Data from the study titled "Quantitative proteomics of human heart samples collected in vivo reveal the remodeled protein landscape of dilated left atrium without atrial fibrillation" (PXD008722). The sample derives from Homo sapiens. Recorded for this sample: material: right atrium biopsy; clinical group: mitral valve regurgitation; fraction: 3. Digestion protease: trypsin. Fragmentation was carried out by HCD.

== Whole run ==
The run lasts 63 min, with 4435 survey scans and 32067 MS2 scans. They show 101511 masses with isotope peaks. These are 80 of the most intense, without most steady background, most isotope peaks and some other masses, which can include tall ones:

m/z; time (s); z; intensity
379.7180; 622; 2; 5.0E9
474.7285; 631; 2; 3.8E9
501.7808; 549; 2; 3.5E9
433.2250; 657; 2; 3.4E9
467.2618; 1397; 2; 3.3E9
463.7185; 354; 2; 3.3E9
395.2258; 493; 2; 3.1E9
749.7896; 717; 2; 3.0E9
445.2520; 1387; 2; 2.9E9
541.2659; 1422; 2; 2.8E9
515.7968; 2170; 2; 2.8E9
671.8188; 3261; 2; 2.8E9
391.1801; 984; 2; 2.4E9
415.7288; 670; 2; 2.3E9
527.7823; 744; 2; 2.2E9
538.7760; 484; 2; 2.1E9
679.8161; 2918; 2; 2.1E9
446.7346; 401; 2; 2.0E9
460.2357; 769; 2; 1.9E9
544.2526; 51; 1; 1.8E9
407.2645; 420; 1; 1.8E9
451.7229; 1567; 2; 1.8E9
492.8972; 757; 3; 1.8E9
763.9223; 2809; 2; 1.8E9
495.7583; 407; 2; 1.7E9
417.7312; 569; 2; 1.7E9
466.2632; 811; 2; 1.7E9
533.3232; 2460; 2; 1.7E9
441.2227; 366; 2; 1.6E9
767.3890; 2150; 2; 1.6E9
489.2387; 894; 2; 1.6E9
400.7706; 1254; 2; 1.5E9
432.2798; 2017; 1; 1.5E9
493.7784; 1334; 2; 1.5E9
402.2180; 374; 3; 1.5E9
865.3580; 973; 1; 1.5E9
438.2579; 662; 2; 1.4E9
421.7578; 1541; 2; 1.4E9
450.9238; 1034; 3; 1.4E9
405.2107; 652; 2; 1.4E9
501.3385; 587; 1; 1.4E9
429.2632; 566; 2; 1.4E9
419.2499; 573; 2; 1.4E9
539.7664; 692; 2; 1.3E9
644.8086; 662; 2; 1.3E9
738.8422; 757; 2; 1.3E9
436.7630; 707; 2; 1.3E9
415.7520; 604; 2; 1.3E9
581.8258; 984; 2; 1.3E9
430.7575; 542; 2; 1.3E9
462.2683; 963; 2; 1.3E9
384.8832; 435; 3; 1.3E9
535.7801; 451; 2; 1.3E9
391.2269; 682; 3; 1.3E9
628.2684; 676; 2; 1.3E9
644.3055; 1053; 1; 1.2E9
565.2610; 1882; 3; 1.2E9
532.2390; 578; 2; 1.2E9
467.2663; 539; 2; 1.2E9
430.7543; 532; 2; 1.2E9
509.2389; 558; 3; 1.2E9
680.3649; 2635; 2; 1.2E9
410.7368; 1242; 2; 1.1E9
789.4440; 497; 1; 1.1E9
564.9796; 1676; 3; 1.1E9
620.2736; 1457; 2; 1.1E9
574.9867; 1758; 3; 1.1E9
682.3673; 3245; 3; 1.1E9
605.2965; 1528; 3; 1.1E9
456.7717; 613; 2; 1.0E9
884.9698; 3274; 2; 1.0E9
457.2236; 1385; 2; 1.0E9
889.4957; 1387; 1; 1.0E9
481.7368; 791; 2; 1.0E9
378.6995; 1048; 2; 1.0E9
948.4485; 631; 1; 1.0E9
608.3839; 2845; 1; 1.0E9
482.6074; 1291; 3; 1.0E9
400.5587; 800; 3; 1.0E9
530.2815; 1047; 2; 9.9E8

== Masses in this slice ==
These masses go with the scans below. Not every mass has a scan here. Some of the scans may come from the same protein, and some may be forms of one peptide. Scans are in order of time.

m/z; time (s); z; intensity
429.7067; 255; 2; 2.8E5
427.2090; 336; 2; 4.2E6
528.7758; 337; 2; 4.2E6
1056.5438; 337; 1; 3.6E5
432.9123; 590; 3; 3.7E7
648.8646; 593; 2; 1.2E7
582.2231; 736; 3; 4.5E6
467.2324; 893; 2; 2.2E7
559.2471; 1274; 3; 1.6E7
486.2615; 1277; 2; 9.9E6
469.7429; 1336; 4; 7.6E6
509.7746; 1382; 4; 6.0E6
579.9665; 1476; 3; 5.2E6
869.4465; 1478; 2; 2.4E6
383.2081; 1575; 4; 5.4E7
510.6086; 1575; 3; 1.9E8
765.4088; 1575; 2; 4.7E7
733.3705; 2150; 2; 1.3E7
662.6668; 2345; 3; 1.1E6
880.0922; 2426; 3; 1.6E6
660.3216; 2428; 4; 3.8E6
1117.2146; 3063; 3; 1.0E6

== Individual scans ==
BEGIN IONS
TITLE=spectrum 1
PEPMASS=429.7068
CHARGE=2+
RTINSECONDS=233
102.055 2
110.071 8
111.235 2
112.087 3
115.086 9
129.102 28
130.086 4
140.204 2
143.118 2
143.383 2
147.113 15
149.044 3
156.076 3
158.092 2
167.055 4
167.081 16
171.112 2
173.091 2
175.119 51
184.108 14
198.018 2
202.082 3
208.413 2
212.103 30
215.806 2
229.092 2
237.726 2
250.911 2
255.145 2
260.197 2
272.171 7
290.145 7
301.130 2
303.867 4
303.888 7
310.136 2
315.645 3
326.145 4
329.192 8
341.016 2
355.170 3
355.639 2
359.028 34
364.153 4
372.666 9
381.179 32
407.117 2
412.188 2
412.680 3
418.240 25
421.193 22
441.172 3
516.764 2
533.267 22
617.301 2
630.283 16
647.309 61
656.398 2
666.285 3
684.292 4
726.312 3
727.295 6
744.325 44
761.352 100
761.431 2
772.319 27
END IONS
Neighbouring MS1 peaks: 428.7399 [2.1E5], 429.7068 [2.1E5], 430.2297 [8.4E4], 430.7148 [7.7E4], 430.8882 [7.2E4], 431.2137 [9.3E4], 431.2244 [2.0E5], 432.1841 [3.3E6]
Candidate: PNNDKDR (prob. 0.99)
Source protein: Filamin-C (FLNC, Q14315)
Annotation: [(175.119, "y1"), (290.145, "y2"), (418.240, "y3"), (533.267, "y4"), (647.309, "y5"), (761.352, "y6"), (381.179, "y6^2"), (212.103, "b2"), (326.145, "b3"), (441.172, "b4"), (684.292, "b6"), (158.092, "y1-NH3"), (630.283, "y5-NH3"), (315.645, "y5-NH3^2"), (744.325, "y6-NH3"), (372.666, "y6-NH3^2"), (666.285, "b6-H2O"), (184.108, "a2"), (421.193, "p-NH3^2"), (229.092, "internal NN"), (112.087, "imm(R-NH3)")]

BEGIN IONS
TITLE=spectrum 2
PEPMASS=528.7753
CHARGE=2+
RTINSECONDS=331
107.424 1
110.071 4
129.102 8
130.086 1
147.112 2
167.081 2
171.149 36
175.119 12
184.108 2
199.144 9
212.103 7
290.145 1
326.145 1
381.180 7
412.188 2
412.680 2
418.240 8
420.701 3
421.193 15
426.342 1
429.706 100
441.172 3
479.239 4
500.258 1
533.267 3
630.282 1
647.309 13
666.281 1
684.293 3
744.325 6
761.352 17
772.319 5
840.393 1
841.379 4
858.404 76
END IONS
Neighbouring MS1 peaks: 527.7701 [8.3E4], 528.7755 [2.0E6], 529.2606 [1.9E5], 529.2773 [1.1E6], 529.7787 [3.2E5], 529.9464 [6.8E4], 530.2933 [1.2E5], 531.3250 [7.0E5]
Relative to scan 1, the neutral mass is about 198.14 Da heavier. Shared peaks include scan 1's y1, y2, y3, y4, y5, y6 and y6^2.
Candidate: VVPNNDKDR (prob. 0.99)
Source protein: Filamin-C (FLNC, Q14315)
Annotation: [(175.119, "y1"), (290.145, "y2"), (418.240, "y3"), (533.267, "y4"), (647.309, "y5"), (761.352, "y6"), (381.180, "y6^2"), (858.404, "y7"), (429.706, "y7^2"), (479.239, "y8^2"), (199.144, "b2"), (630.282, "y5-NH3"), (744.325, "y6-NH3"), (840.393, "y7-H2O"), (841.379, "y7-NH3"), (420.701, "y7-H2O^2"), (421.193, "y7-NH3^2"), (171.149, "a2"), (184.108, "internal PN-CO"), (212.103, "internal PN"), (326.145, "internal PNN"), (441.172, "internal PNND"), (684.293, "internal PNNDKD")]

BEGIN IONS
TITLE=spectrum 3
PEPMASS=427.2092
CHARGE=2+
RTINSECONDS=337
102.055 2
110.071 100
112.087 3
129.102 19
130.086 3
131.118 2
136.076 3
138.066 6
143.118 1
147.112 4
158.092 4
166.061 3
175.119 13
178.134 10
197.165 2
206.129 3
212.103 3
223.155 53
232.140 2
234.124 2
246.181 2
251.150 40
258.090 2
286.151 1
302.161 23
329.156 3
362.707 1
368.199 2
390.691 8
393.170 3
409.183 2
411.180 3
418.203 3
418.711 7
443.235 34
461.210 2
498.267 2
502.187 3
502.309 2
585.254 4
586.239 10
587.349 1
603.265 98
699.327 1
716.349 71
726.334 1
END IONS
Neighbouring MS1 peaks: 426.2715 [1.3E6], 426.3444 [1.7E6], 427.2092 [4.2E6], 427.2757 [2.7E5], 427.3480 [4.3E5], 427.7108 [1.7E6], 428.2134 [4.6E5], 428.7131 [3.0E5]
Candidate: HLC[Carbamidomethyl]PNGR (prob. 0.99)
Source protein: Fibrillin-1 (FBN1, P35555)
Annotation: [(175.119, "y1"), (232.140, "y2"), (443.235, "y4"), (603.265, "y5"), (716.349, "y6"), (251.150, "b2"), (411.180, "b3"), (158.092, "y1-NH3"), (329.156, "y3-NH3"), (586.239, "y5-NH3"), (699.327, "y6-NH3"), (393.170, "b3-H2O"), (223.155, "a2"), (418.203, "p-H2O^2"), (212.103, "internal PN"), (258.090, "internal C[Carbamidomethyl]P"), (110.071, "imm(H)"), (112.087, "imm(R-NH3)")]

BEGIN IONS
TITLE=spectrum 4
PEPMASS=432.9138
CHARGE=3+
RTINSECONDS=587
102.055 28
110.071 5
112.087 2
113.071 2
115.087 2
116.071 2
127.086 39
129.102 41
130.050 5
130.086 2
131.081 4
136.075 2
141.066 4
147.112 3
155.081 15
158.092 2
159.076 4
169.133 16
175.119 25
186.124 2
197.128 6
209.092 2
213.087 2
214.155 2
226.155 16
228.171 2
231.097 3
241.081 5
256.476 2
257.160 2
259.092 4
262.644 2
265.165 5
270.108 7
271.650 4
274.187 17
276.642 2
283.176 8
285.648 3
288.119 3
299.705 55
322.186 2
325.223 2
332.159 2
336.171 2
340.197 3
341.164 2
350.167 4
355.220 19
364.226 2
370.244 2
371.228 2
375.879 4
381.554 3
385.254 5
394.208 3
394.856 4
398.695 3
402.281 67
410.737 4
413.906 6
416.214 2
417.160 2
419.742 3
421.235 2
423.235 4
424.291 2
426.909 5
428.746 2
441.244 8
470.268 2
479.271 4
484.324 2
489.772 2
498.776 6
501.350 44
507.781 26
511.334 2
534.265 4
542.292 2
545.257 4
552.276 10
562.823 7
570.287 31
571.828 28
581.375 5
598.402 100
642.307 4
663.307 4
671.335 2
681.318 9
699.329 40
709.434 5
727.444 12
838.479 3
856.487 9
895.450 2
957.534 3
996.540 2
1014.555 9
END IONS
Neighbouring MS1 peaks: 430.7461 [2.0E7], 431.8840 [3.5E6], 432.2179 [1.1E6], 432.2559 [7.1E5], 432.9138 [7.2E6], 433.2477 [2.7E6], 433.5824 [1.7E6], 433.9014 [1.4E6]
Candidate: GPKGTEEPVKVR (prob. 0.99)
Source protein: Filamin-C (FLNC, Q14315)
Annotation: [(175.119, "y1"), (274.187, "y2"), (402.281, "y3"), (501.350, "y4"), (598.402, "y5"), (299.705, "y5^2"), (727.444, "y6"), (364.226, "y6^2"), (856.487, "y7"), (428.746, "y7^2"), (957.534, "y8"), (479.271, "y8^2"), (1014.555, "y9"), (507.781, "y9^2"), (571.828, "y10^2"), (381.554, "y10^3"), (413.906, "y11^3"), (155.081, "b2"), (283.176, "b3"), (340.197, "b4"), (441.244, "b5"), (570.287, "b6"), (285.648, "b6^2"), (699.329, "b7"), (350.167, "b7^2"), (398.695, "b8^2"), (895.450, "b9"), (158.092, "y1-NH3"), (257.160, "y2-NH3"), (385.254, "y3-NH3"), (484.324, "y4-NH3"), (581.375, "y5-NH3"), (709.434, "y6-H2O"), (355.220, "y6-H2O^2"), (838.479, "y7-H2O"), (419.742, "y7-H2O^2"), (470.268, "y8-H2O^2"), (996.540, "y9-H2O"), (498.776, "y9-H2O^2"), (562.823, "y10-H2O^2"), (265.165, "b3-H2O"), (322.186, "b4-H2O"), (423.235, "b5-H2O"), (552.276, "b6-H2O"), (276.642, "b6-H2O^2"), (681.318, "b7-H2O"), (341.164, "b7-H2O^2"), (127.086, "a2"), (542.292, "a6"), (671.335, "a7"), (426.909, "p-H2O^3"), (131.081, "internal GT-CO"), (141.066, "internal GT-H2O"), (159.076, "internal GT"), (169.133, "internal PV-CO"), (186.124, "internal KG"), (197.128, "internal PV"), (213.087, "internal TE-H2O"), (226.155, "internal PK"), (228.171, "internal VK"), (231.097, "internal TE"), (241.081, "internal EE-H2O"), (259.092, "internal EE"), (270.108, "internal GTE-H2O"), (288.119, "internal GTE"), (325.223, "internal PVK"), (416.214, "internal KGTE"), (417.160, "internal GTEE"), (424.291, "internal PVKV"), (642.307, "internal PKGTEE"), (102.055, "imm(E)"), (112.087, "imm(R-NH3)")]

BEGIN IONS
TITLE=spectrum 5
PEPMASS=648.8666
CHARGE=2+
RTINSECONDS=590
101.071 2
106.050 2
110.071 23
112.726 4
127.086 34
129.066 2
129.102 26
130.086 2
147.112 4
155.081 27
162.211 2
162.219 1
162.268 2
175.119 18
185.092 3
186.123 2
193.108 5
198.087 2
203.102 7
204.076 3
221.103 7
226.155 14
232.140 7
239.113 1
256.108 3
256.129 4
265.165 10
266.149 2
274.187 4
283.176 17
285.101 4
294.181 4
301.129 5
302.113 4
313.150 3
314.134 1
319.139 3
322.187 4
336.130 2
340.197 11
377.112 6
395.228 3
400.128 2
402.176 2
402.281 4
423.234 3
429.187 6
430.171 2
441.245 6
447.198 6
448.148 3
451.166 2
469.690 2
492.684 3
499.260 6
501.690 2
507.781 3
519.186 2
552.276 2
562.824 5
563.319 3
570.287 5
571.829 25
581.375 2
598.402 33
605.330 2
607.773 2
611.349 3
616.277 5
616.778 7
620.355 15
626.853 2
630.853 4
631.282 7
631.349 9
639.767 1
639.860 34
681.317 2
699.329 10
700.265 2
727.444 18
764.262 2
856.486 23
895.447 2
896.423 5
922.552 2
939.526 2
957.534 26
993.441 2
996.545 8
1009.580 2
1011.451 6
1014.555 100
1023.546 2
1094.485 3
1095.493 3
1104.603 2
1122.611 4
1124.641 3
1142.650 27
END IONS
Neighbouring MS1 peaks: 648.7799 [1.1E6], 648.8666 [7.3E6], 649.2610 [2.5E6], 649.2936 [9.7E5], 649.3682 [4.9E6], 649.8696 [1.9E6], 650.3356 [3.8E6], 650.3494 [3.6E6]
The same neutral mass as scan 4, in a different charge state and at about the same time. The peaks in common include that scan's y3, y5, y6, y7, y8, y9, y9^2 and y10^2.
Candidate: GPKGTEEPVKVR (prob. 0.99)
Source protein: Filamin-C (FLNC, Q14315)
Annotation: [(175.119, "y1"), (274.187, "y2"), (402.281, "y3"), (598.402, "y5"), (727.444, "y6"), (856.486, "y7"), (957.534, "y8"), (1014.555, "y9"), (507.781, "y9^2"), (1142.650, "y10"), (571.829, "y10^2"), (620.355, "y11^2"), (155.081, "b2"), (283.176, "b3"), (340.197, "b4"), (441.245, "b5"), (570.287, "b6"), (699.329, "b7"), (895.447, "b9"), (1023.546, "b10"), (1122.611, "b11"), (581.375, "y5-NH3"), (939.526, "y8-H2O"), (996.545, "y9-H2O"), (1124.641, "y10-H2O"), (562.824, "y10-H2O^2"), (563.319, "y10-NH3^2"), (611.349, "y11-H2O^2"), (265.165, "b3-H2O"), (266.149, "b3-NH3"), (322.187, "b4-H2O"), (423.234, "b5-H2O"), (552.276, "b6-H2O"), (681.317, "b7-H2O"), (1104.603, "b11-H2O"), (127.086, "a2"), (639.860, "p-H2O^2"), (186.123, "internal KG"), (226.155, "internal PK")]

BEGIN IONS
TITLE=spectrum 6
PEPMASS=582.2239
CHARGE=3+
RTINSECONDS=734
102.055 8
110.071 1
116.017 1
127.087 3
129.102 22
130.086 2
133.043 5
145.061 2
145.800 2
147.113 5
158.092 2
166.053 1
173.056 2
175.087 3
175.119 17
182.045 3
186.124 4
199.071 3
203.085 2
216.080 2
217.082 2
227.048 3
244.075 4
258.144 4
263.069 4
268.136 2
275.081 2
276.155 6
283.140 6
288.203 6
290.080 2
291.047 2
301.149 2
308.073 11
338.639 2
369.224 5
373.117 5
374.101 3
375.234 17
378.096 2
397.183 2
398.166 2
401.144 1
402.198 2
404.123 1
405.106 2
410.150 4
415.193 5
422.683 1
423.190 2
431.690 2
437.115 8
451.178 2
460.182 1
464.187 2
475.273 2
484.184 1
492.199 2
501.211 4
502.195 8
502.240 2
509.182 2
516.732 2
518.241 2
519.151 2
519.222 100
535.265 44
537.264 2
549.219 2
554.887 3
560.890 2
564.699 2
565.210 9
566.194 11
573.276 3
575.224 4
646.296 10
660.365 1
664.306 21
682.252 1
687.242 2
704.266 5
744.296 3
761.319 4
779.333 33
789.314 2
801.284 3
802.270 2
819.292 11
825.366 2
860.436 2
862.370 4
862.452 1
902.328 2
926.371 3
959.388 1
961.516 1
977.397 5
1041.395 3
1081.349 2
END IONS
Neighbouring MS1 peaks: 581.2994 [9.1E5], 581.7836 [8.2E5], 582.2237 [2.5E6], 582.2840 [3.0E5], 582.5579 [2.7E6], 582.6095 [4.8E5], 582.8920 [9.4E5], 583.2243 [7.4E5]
Candidate: DGKNC[Carbamidomethyl]EDM[Oxidation]DEC[Carbamidomethyl]SIR (prob. 0.99)
Source protein: Fibrillin-1 (FBN1, P35555)
Annotation: [(175.119, "y1"), (288.203, "y2"), (375.234, "y3"), (535.265, "y4"), (268.136, "y4^2"), (664.306, "y5"), (779.333, "y6"), (926.371, "y7"), (1041.395, "y8"), (173.056, "b2"), (301.149, "b3"), (415.193, "b4"), (575.224, "b5"), (704.266, "b6"), (819.292, "b7"), (410.150, "b7^2"), (1081.349, "b9"), (158.092, "y1-NH3"), (518.241, "y4-NH3"), (646.296, "y5-H2O"), (761.319, "y6-H2O"), (862.370, "y7-CH4SO"), (977.397, "y8-CH4SO"), (283.140, "b3-H2O"), (397.183, "b4-H2O"), (398.166, "b4-NH3"), (687.242, "b6-NH3"), (801.284, "b7-H2O"), (802.270, "b7-NH3"), (401.144, "b7-H2O^2"), (902.328, "b8-CH4SO"), (145.061, "a2"), (560.890, "p-CH4SO^3"), (378.096, "internal DM[Oxidation]D"), (404.123, "internal NC[Carbamidomethyl]E"), (405.106, "internal C[Carbamidomethyl]ED"), (519.151, "internal NC[Carbamidomethyl]ED"), (102.055, "imm(E)"), (133.043, "imm(C(cam))")]

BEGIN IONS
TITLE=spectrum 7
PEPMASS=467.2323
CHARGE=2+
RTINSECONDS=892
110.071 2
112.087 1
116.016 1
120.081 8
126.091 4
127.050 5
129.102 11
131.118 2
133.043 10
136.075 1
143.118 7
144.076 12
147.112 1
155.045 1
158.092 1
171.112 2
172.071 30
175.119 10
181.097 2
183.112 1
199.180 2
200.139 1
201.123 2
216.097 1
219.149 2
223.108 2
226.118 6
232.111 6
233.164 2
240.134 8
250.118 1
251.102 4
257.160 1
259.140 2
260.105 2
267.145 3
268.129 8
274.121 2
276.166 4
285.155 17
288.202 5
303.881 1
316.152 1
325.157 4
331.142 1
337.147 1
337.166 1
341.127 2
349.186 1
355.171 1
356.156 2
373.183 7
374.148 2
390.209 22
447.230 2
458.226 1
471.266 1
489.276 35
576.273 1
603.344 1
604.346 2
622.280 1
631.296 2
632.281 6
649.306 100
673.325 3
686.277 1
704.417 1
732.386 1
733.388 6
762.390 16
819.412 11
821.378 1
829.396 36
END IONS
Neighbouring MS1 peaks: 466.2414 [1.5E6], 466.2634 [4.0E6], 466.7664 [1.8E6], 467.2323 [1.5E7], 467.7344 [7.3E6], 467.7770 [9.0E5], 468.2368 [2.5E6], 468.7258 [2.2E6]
Candidate: NGLC[Carbamidomethyl]VNTR (prob. 0.99)
Source protein: Fibrillin-1 (FBN1, P35555)
Annotation: [(175.119, "y1"), (276.166, "y2"), (390.209, "y3"), (489.276, "y4"), (649.306, "y5"), (325.157, "y5^2"), (762.390, "y6"), (819.412, "y7"), (172.071, "b2"), (285.155, "b3"), (158.092, "y1-NH3"), (259.140, "y2-NH3"), (373.183, "y3-NH3"), (471.266, "y4-H2O"), (631.296, "y5-H2O"), (632.281, "y5-NH3"), (316.152, "y5-H2O^2"), (155.045, "b2-NH3"), (267.145, "b3-H2O"), (268.129, "b3-NH3"), (144.076, "a2"), (257.160, "a3"), (458.226, "p-H2O^2"), (143.118, "internal GL-CO"), (171.112, "internal GL"), (216.097, "internal NT"), (232.111, "internal C[Carbamidomethyl]V-CO"), (260.105, "internal C[Carbamidomethyl]V"), (274.121, "internal LC[Carbamidomethyl]"), (331.142, "internal GLC[Carbamidomethyl]"), (374.148, "internal C[Carbamidomethyl]VN"), (112.087, "imm(R-NH3)"), (133.043, "imm(C(cam))")]

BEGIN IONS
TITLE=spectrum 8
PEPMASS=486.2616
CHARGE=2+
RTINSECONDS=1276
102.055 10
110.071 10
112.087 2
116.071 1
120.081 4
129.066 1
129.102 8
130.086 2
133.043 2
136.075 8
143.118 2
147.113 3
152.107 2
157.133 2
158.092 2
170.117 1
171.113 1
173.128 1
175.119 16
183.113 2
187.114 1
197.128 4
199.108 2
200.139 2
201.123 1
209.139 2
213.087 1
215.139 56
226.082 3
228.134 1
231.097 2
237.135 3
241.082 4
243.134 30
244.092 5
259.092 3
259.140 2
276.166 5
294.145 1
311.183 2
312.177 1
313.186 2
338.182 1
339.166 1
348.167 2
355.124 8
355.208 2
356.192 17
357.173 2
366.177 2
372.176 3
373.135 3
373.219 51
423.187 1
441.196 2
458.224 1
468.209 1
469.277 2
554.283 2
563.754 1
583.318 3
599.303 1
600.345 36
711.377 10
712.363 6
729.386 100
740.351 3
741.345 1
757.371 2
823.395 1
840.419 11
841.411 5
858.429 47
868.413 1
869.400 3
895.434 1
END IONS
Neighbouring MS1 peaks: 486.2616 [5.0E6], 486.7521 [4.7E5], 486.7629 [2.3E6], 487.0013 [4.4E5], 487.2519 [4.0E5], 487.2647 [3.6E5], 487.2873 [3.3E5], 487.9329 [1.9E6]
Candidate: LEENLPTR (prob. 0.99)
Source protein: C2 domain-containing protein 5 (C2CD5, Q86YS7)
Annotation: [(175.119, "y1"), (276.166, "y2"), (373.219, "y3"), (600.345, "y5"), (729.386, "y6"), (858.429, "y7"), (243.134, "b2"), (372.176, "b3"), (599.303, "b5"), (158.092, "y1-NH3"), (259.140, "y2-NH3"), (355.208, "y3-H2O"), (356.192, "y3-NH3"), (469.277, "y4-NH3"), (583.318, "y5-NH3"), (711.377, "y6-H2O"), (712.363, "y6-NH3"), (840.419, "y7-H2O"), (841.411, "y7-NH3"), (468.209, "b4-H2O"), (215.139, "a2"), (171.113, "internal PT-CO"), (199.108, "internal PT"), (200.139, "internal NL-CO"), (226.082, "internal EN-H2O"), (228.134, "internal NL"), (231.097, "internal EE-CO"), (241.082, "internal EE-H2O"), (244.092, "internal EN"), (259.092, "internal EE"), (339.166, "internal ENL-H2O"), (355.124, "internal EEN-H2O"), (357.173, "internal ENL"), (373.135, "internal EEN"), (102.055, "imm(E)"), (112.087, "imm(R-NH3)")]

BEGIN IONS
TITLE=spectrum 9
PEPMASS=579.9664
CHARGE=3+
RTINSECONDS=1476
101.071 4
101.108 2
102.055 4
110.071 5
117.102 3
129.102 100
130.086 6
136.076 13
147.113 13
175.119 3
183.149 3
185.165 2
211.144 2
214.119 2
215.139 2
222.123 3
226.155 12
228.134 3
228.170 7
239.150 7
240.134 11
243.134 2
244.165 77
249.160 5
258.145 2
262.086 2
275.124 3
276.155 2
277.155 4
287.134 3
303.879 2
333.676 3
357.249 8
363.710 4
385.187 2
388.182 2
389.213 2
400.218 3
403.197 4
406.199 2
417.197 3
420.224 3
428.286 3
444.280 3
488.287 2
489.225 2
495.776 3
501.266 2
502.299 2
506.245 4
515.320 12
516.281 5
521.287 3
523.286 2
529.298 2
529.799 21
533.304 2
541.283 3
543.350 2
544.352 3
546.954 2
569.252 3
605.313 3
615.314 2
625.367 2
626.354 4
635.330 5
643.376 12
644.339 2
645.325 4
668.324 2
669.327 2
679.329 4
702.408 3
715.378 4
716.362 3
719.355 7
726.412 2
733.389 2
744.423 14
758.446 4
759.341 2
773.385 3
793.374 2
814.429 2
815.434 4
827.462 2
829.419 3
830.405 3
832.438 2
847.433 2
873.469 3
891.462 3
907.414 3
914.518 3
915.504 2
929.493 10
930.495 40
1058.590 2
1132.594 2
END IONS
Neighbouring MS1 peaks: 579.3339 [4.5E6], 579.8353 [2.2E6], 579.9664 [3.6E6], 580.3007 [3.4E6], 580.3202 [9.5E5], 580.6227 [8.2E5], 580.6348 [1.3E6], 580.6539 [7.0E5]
Candidate: QKYLEANM[Oxidation]TQSALPK (prob. 0.99)
Source protein: Obg-like ATPase 1 (OLA1, Q9NTK5)
Annotation: [(147.113, "y1"), (244.165, "y2"), (357.249, "y3"), (428.286, "y4"), (515.320, "y5"), (643.376, "y6"), (744.423, "y7"), (891.462, "y8"), (420.224, "b3"), (533.304, "b4"), (733.389, "b6"), (847.433, "b7"), (129.102, "y1-H2O"), (130.086, "y1-NH3"), (226.155, "y2-H2O"), (249.160, "y5-H2O^2"), (625.367, "y6-H2O"), (626.354, "y6-NH3"), (726.412, "y7-H2O"), (363.710, "y7-H2O^2"), (827.462, "y8-CH4SO"), (239.150, "b2-H2O"), (240.134, "b2-NH3"), (403.197, "b3-NH3"), (516.281, "b4-NH3"), (644.339, "b5-H2O"), (645.325, "b5-NH3"), (715.378, "b6-H2O"), (716.362, "b6-NH3"), (829.419, "b7-H2O"), (830.405, "b7-NH3"), (489.225, "b8-NH3^2"), (101.071, "a1"), (287.134, "internal QSA"), (388.182, "internal TQSA"), (406.199, "internal YLE"), (101.108, "imm(K)"), (102.055, "imm(E)"), (136.076, "imm(Y)")]
Likely co-fragmented peptide: VKGDVDVSLPK, charge 2, m/z 578.83; its peaks: b2 228.170, b4 400.218, y4 444.280, y5 543.350, y9 929.493

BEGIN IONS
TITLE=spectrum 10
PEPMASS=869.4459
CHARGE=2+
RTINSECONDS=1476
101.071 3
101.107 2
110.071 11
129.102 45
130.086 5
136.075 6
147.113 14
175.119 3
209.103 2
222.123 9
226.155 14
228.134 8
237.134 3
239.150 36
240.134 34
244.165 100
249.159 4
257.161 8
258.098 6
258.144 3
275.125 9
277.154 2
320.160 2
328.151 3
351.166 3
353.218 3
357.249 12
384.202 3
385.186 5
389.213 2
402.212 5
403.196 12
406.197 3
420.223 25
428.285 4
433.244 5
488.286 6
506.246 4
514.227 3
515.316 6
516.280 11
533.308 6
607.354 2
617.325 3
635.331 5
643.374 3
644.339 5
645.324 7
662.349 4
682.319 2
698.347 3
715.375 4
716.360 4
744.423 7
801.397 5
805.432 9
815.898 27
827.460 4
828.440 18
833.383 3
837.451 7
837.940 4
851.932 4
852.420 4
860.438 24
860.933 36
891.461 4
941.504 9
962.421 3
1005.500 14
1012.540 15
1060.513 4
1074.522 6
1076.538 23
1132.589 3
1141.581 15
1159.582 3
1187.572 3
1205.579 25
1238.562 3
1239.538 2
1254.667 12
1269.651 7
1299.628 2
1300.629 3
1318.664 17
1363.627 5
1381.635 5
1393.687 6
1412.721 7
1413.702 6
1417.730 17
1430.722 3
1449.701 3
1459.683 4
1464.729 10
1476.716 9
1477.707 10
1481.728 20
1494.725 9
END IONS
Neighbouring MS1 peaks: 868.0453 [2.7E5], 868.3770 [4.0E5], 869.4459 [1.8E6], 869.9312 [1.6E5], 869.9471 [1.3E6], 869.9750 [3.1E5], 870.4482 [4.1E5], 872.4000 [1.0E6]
Same neutral mass as scan 9, in a different charge state and at about the same time. Recurring here: that scan's y1, y2, y3, y4, y5, y6, y7 and y8.
Candidate: QKYLEANM[Oxidation]TQSALPK (prob. 0.99)
Source protein: Obg-like ATPase 1 (OLA1, Q9NTK5)
Annotation: [(147.113, "y1"), (244.165, "y2"), (357.249, "y3"), (428.285, "y4"), (515.316, "y5"), (643.374, "y6"), (744.423, "y7"), (891.461, "y8"), (1005.500, "y9"), (1076.538, "y10"), (1205.579, "y11"), (1318.664, "y12"), (1481.728, "y13"), (257.161, "b2"), (420.223, "b3"), (533.308, "b4"), (662.349, "b5"), (1381.635, "b12"), (1494.725, "b13"), (129.102, "y1-H2O"), (130.086, "y1-NH3"), (226.155, "y2-H2O"), (827.460, "y8-CH4SO"), (941.504, "y9-CH4SO"), (1012.540, "y10-CH4SO"), (1141.581, "y11-CH4SO"), (1187.572, "y11-H2O"), (1254.667, "y12-CH4SO"), (1417.730, "y13-CH4SO"), (239.150, "b2-H2O"), (240.134, "b2-NH3"), (402.212, "b3-H2O"), (403.196, "b3-NH3"), (516.280, "b4-NH3"), (644.339, "b5-H2O"), (645.324, "b5-NH3"), (715.375, "b6-H2O"), (716.360, "b6-NH3"), (1363.627, "b12-H2O"), (682.319, "b12-H2O^2"), (1430.722, "b13-CH4SO"), (1476.716, "b13-H2O"), (1477.707, "b13-NH3"), (101.071, "a1"), (860.438, "p-H2O^2"), (860.933, "p-NH3^2"), (249.159, "internal YL-CO"), (277.154, "internal YL"), (406.197, "internal YLE"), (101.107, "imm(K)"), (136.075, "imm(Y)")]

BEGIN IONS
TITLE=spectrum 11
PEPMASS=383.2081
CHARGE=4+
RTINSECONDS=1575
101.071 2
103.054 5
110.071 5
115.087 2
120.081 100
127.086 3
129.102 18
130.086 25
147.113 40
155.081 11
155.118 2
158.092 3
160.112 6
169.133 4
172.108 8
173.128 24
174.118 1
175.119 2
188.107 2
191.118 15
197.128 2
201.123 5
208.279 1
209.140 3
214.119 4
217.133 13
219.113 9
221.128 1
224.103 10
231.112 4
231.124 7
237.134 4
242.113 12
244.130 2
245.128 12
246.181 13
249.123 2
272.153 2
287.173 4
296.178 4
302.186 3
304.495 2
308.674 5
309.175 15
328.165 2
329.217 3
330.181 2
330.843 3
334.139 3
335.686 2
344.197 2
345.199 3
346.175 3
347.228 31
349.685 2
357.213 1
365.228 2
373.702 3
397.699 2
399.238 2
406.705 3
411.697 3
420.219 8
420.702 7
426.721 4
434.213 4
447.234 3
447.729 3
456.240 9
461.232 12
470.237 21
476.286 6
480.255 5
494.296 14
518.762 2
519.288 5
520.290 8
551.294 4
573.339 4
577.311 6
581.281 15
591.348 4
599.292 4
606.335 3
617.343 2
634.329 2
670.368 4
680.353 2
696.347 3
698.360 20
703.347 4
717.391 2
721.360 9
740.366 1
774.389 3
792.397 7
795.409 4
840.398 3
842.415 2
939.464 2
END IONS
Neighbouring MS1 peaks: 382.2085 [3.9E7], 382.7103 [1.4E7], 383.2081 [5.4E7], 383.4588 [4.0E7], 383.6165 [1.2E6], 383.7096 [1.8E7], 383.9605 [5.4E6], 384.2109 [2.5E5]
Candidate: FADKHVPGSPFTVK (prob. 0.99)
Source protein: Filamin-C (FLNC, Q14315)
Annotation: [(147.113, "y1"), (246.181, "y2"), (347.228, "y3"), (174.118, "y3^2"), (494.296, "y4"), (591.348, "y5"), (296.178, "y5^2"), (219.113, "b2"), (334.139, "b3"), (599.292, "b5"), (698.360, "b6"), (349.685, "b6^2"), (795.409, "b7"), (426.721, "b8^2"), (939.464, "b9"), (470.237, "b9^2"), (518.762, "b10^2"), (346.175, "b10^3"), (129.102, "y1-H2O"), (130.086, "y1-NH3"), (329.217, "y3-H2O"), (476.286, "y4-H2O"), (573.339, "y5-H2O"), (287.173, "y5-H2O^2"), (717.391, "y7-H2O"), (581.281, "b5-H2O"), (680.353, "b6-H2O"), (461.232, "b9-H2O^2"), (191.118, "a2"), (670.368, "a6"), (127.086, "internal PG-CO"), (155.081, "internal PG"), (169.133, "internal VP-CO"), (173.128, "internal TV-CO"), (197.128, "internal VP"), (201.123, "internal TV"), (209.140, "internal HV-CO"), (217.133, "internal PF-CO"), (221.128, "internal FT-CO"), (224.103, "internal PGS-H2O"), (231.112, "internal FT-H2O"), (237.134, "internal HV"), (242.113, "internal PGS"), (244.130, "internal DK"), (245.128, "internal PF"), (249.123, "internal FT"), (365.228, "internal KHV"), (480.255, "internal DKHV"), (110.071, "imm(H)"), (120.081, "imm(F)")]

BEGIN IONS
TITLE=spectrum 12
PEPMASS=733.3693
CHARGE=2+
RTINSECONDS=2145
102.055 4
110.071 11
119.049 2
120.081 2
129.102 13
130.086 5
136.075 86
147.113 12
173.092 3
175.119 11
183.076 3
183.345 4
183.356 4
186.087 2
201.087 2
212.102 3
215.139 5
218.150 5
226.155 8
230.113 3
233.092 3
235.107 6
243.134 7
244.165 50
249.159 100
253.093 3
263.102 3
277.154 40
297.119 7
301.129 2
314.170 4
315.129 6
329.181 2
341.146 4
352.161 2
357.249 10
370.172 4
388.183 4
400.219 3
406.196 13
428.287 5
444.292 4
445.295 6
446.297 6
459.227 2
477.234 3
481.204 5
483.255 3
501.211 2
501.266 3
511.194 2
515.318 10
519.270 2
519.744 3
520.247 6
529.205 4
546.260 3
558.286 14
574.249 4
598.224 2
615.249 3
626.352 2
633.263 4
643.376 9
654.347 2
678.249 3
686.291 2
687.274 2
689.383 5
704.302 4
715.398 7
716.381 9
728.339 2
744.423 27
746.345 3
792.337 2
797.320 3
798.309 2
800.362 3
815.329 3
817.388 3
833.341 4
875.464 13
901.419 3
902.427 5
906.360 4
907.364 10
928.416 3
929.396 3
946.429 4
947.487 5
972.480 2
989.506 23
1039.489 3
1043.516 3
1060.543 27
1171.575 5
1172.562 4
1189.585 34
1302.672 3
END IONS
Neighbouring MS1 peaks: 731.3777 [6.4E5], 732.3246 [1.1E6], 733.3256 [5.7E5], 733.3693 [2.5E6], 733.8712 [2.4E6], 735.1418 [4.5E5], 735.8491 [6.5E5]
Relative to scan 10, the neutral mass is about 272.15 Da lighter. Recurring here: that scan's y1, y2, y3, y4, y5, y6 and y7.
Candidate: YLEANMTQSALPK (prob. 0.99)
Source protein: Obg-like ATPase 1 (OLA1, Q9NTK5)
Annotation: [(147.113, "y1"), (244.165, "y2"), (357.249, "y3"), (428.287, "y4"), (515.318, "y5"), (643.376, "y6"), (744.423, "y7"), (875.464, "y8"), (989.506, "y9"), (1060.543, "y10"), (1189.585, "y11"), (1302.672, "y12"), (277.154, "b2"), (406.196, "b3"), (477.234, "b4"), (129.102, "y1-H2O"), (130.086, "y1-NH3"), (226.155, "y2-H2O"), (626.352, "y6-NH3"), (972.480, "y9-NH3"), (1043.516, "y10-NH3"), (1171.575, "y11-H2O"), (1172.562, "y11-NH3"), (388.183, "b3-H2O"), (459.227, "b4-H2O"), (574.249, "b5-NH3"), (704.302, "b6-H2O"), (249.159, "a2"), (173.092, "internal EA-CO"), (183.076, "internal EA-H2O"), (186.087, "internal AN"), (201.087, "internal EA"), (212.102, "internal TQ-H2O"), (215.139, "internal LE-CO"), (230.113, "internal TQ"), (243.134, "internal LE"), (297.119, "internal EAN-H2O"), (314.170, "internal LEA"), (315.129, "internal EAN"), (400.219, "internal QSAL"), (102.055, "imm(E)"), (136.075, "imm(Y)")]

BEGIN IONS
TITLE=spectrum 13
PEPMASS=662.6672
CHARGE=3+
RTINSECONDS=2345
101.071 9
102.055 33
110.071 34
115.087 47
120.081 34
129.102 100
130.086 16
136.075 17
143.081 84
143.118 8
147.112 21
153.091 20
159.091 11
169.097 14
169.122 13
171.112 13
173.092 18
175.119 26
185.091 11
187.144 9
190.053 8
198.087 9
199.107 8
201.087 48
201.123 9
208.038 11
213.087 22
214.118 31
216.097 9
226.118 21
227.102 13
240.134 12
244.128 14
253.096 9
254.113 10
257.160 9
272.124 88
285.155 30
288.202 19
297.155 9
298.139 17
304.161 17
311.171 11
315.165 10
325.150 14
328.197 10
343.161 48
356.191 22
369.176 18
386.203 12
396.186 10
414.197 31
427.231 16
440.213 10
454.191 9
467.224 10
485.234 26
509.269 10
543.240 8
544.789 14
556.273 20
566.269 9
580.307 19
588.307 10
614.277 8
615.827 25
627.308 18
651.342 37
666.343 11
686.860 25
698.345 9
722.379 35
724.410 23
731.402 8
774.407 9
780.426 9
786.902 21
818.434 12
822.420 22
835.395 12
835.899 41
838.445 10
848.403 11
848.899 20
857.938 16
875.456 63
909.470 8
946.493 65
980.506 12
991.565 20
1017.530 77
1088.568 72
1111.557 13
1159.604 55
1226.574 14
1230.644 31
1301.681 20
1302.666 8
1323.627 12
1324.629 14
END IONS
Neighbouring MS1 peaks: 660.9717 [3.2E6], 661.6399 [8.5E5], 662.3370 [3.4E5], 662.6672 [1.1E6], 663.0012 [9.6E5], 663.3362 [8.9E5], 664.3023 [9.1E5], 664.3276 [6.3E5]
Candidate: AAEAAEAAAAAAAAGSGKLEER (prob. 0.99)
Source protein: Zinc finger TRAF-type-containing protein 1 (ZFTRAF1, P0DTL6)
Annotation: [(175.119, "y1"), (304.161, "y2"), (731.402, "y6"), (818.434, "y7"), (875.456, "y8"), (946.493, "y9"), (1017.530, "y10"), (509.269, "y10^2"), (1088.568, "y11"), (544.789, "y11^2"), (1159.604, "y12"), (580.307, "y12^2"), (1230.644, "y13"), (615.827, "y13^2"), (1301.681, "y14"), (651.342, "y14^2"), (686.860, "y15^2"), (722.379, "y16^2"), (786.902, "y17^2"), (822.420, "y18^2"), (857.938, "y19^2"), (143.081, "b2"), (272.124, "b3"), (343.161, "b4"), (414.197, "b5"), (543.240, "b6"), (614.277, "b7"), (254.113, "b3-H2O"), (325.150, "b4-H2O"), (396.186, "b5-H2O"), (115.087, "a2"), (244.128, "a3"), (315.165, "a4"), (386.203, "a5"), (173.092, "internal AE-CO"), (198.087, "internal AGS-H2O"), (201.087, "internal AE"), (214.118, "internal AAA"), (216.097, "internal AGS"), (285.155, "internal AAAA"), (102.055, "imm(E)")]

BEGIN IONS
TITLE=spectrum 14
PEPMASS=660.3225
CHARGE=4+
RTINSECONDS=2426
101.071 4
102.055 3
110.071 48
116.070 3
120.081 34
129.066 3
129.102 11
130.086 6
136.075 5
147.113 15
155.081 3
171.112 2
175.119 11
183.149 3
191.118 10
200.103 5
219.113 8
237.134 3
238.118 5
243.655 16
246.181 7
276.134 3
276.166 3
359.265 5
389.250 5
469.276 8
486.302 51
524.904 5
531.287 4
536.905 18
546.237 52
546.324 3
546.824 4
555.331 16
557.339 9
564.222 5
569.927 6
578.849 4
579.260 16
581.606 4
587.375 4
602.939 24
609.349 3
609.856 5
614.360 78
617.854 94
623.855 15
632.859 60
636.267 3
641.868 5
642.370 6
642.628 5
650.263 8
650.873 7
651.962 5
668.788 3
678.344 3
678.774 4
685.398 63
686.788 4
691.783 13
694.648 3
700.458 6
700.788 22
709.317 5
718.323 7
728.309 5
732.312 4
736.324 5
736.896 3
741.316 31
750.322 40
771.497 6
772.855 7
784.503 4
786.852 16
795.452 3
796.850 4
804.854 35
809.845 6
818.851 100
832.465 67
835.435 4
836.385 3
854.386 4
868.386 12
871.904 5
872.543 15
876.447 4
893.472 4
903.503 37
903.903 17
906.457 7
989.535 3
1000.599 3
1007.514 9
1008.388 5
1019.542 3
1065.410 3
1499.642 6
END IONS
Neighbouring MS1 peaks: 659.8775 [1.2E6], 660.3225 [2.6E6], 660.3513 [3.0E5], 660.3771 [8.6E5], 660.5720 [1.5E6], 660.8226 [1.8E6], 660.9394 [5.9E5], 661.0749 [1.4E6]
Candidate: C[Pyro-carbamidomethyl]TYRPAM[Oxidation]EGPHTVHVAFAGAPITR (prob. 0.70)
Source protein: Filamin-C (FLNC, Q14315), if the peptide is right
Annotation: [(175.119, "y1"), (276.166, "y2"), (389.250, "y3"), (486.302, "y4"), (243.655, "y4^2"), (557.339, "y5"), (614.360, "y6"), (685.398, "y7"), (832.465, "y8"), (903.503, "y9"), (564.222, "b4"), (732.312, "b6"), (1008.388, "b8"), (1065.410, "b9"), (650.263, "b11^2"), (700.788, "b12^2"), (1499.642, "b13"), (750.322, "b13^2"), (818.851, "b14^2"), (546.237, "b14^3"), (868.386, "b15^2"), (579.260, "b15^3"), (903.903, "b16^2"), (602.939, "b16^3"), (651.962, "b17^3"), (694.648, "b19^3"), (718.323, "b20^3"), (469.276, "y4-NH3"), (691.783, "b12-H2O^2"), (741.316, "b13-H2O^2"), (809.845, "b14-H2O^2"), (101.071, "internal AG-CO"), (129.066, "internal AG"), (155.081, "internal GP"), (171.112, "internal VA"), (191.118, "internal AF-CO"), (200.103, "internal AGA"), (219.113, "internal AF"), (237.134, "internal VH"), (276.134, "internal FAG"), (102.055, "imm(E)"), (110.071, "imm(H)"), (120.081, "imm(F)"), (136.075, "imm(Y)")]

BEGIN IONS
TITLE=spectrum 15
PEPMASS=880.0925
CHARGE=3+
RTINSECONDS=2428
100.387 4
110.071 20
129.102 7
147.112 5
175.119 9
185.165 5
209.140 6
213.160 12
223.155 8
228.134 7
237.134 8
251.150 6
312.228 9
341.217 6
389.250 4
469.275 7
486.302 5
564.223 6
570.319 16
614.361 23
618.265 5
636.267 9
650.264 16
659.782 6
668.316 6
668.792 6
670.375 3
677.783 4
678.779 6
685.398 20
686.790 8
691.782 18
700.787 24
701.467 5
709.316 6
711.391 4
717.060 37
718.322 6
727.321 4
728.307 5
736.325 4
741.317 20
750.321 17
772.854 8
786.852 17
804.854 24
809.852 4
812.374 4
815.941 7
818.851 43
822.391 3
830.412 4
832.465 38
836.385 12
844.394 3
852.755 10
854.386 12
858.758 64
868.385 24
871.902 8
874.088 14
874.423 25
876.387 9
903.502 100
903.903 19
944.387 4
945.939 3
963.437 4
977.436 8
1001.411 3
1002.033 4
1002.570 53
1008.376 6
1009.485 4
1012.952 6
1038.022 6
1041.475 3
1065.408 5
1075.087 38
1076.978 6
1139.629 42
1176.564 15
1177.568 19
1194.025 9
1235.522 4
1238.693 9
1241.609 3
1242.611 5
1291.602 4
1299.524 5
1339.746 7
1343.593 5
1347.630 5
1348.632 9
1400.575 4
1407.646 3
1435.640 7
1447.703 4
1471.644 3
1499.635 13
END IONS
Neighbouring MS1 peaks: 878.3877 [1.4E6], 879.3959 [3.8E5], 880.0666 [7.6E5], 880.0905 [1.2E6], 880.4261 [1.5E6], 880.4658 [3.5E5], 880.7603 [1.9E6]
Candidate: C[Pyro-carbamidomethyl]TYRPAM[Oxidation]EGPHTVHVAFAGAPITR (prob. 0.70)
Source protein: Filamin-C (FLNC, Q14315), if the peptide is right
Annotation: [(175.119, "y1"), (389.250, "y3"), (486.302, "y4"), (614.361, "y6"), (685.398, "y7"), (832.465, "y8"), (903.502, "y9"), (1002.570, "y10"), (1139.629, "y11"), (570.319, "y11^2"), (1238.693, "y12"), (1339.746, "y13"), (670.375, "y13^2"), (815.941, "y16^2"), (1038.022, "y20^2"), (564.223, "b4"), (1065.408, "b9"), (1299.524, "b11"), (650.264, "b11^2"), (1400.575, "b12"), (700.787, "b12^2"), (1499.635, "b13"), (750.321, "b13^2"), (818.851, "b14^2"), (868.385, "b15^2"), (903.903, "b16^2"), (977.436, "b17^2"), (1012.952, "b18^2"), (1041.475, "b19^2"), (1076.978, "b20^2"), (469.275, "y4-NH3"), (944.387, "b8-CH4SO"), (1001.411, "b9-CH4SO"), (1235.522, "b11-CH4SO"), (691.782, "b12-H2O^2"), (1435.640, "b13-CH4SO"), (741.317, "b13-H2O^2"), (809.852, "b14-H2O^2"), (1471.644, "a13"), (858.758, "p-CH4SO^3"), (874.088, "p-H2O^3"), (874.423, "p-NH3^3"), (209.140, "internal VH-CO"), (237.134, "internal VH"), (110.071, "imm(H)")]

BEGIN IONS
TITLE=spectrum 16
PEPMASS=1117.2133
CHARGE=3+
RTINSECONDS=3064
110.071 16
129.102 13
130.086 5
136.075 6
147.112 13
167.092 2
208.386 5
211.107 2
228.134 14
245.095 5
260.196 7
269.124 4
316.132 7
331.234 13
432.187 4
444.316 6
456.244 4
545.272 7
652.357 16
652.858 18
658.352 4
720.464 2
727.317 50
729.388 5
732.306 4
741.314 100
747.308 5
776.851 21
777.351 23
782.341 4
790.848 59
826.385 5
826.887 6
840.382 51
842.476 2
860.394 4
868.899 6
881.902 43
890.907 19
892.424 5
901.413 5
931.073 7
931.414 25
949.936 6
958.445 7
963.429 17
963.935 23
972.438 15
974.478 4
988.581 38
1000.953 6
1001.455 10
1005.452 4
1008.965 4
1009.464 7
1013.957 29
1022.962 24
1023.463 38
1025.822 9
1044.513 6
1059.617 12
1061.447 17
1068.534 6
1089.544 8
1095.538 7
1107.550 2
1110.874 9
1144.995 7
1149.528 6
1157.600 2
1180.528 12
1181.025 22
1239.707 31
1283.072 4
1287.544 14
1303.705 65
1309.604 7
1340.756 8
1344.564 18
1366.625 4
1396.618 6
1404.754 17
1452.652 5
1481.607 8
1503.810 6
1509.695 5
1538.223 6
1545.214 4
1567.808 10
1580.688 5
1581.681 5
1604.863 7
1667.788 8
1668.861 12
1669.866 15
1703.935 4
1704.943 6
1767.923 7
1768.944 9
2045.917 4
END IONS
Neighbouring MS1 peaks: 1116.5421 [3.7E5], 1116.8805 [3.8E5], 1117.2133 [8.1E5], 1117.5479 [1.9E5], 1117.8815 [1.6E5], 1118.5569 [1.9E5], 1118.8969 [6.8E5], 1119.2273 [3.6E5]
Candidate: VQLDC[Carbamidomethyl]REC[Carbamidomethyl]PEGHVVTYTPM[Oxidation]APGNYLIAIK via the M+2 peak (prob. 0.95)
Source protein: Filamin-C (FLNC, Q14315)
Annotation: [(147.112, "y1"), (260.196, "y2"), (331.234, "y3"), (444.316, "y4"), (720.464, "y6"), (988.581, "y9"), (1059.617, "y10"), (1303.705, "y12"), (652.357, "y12^2"), (1404.754, "y13"), (1567.808, "y14"), (1668.861, "y15"), (1767.923, "y16"), (228.134, "b2"), (456.244, "b4"), (901.413, "b7"), (1061.447, "b8"), (1287.544, "b10"), (1344.564, "b11"), (741.314, "b12^2"), (1580.688, "b13"), (790.848, "b13^2"), (840.382, "b14^2"), (890.907, "b15^2"), (972.438, "b16^2"), (1022.962, "b17^2"), (1144.995, "b19^2"), (1180.528, "b20^2"), (1452.652, "b25^2"), (129.102, "y1-H2O"), (130.086, "y1-NH3"), (1239.707, "y12-CH4SO"), (1340.756, "y13-CH4SO"), (1503.810, "y14-CH4SO"), (1604.863, "y15-CH4SO"), (1703.935, "y16-CH4SO"), (211.107, "b2-NH3"), (732.306, "b12-H2O^2"), (782.341, "b13-NH3^2"), (881.902, "b15-H2O^2"), (963.429, "b16-H2O^2"), (1013.957, "b17-H2O^2"), (1110.874, "p-NH3^3"), (245.095, "internal PM[Oxidation]"), (269.124, "internal PGN"), (316.132, "internal PM[Oxidation]A"), (432.187, "internal PGNY"), (545.272, "internal PGNYL"), (658.352, "internal PGNYLI"), (110.071, "imm(H)"), (136.075, "imm(Y)"), (652.858, "y12^2 13C"), (963.935, "b16-H2O^2 13C"), (1023.463, "b17^2 13C"), (1181.025, "b20^2 13C"), (1581.681, "b13 13C"), (1669.866, "y15 13C"), (1704.943, "y16-CH4SO 13C")]

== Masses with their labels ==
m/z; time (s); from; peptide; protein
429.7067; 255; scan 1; PNNDKDR; FLNC
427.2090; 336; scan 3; HLC[Carbamidomethyl]PNGR; FBN1
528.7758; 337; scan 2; VVPNNDKDR; FLNC
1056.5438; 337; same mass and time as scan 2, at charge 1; VVPNNDKDR; FLNC
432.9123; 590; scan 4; GPKGTEEPVKVR; FLNC
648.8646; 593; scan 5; GPKGTEEPVKVR; FLNC
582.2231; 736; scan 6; DGKNC[Carbamidomethyl]EDM[Oxidation]DEC[Carbamidomethyl]SIR; FBN1
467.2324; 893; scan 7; NGLC[Carbamidomethyl]VNTR; FBN1
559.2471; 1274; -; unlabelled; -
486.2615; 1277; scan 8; LEENLPTR; C2CD5
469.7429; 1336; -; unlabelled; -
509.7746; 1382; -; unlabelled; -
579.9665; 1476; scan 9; QKYLEANM[Oxidation]TQSALPK; OLA1
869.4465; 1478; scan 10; QKYLEANM[Oxidation]TQSALPK; OLA1
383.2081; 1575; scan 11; FADKHVPGSPFTVK; FLNC
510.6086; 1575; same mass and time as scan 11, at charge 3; FADKHVPGSPFTVK; FLNC
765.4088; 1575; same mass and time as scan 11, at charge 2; FADKHVPGSPFTVK; FLNC
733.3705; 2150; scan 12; YLEANMTQSALPK; OLA1
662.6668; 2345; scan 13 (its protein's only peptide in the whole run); AAEAAEAAAAAAAAGSGKLEER; ZFTRAF1 (rests on one peptide)
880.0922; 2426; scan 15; C[Pyro-carbamidomethyl]TYRPAM[Oxidation]EGPHTVHVAFAGAPITR (uncertain); FLNC, if the peptide is right
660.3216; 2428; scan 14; C[Pyro-carbamidomethyl]TYRPAM[Oxidation]EGPHTVHVAFAGAPITR (uncertain); FLNC, if the peptide is right
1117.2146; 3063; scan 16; VQLDC[Carbamidomethyl]REC[Carbamidomethyl]PEGHVVTYTPM[Oxidation]APGNYLIAIK via the M+2 peak; FLNC

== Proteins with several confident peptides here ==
- Scans 1, 2, 4, 5, 11 and 16: 5 peptides of Filamin-C (FLNC, Q14315). These scans cover residues 326-334, 515-526, 2114-2127 and 2548-2576 of its 2725 residues. Scans 14 and 15 may belong here too.
- Scans 3, 6 and 7: 3 peptides of Fibrillin-1 (FBN1, P35555). These scans cover residues 566-579, 923-930 and 1164-1170 of its 2871 residues.
- Scans 9, 10 and 12: 2 peptides of Obg-like ATPase 1 (OLA1, Q9NTK5). These scans cover residues 280-294 of its 396 residues.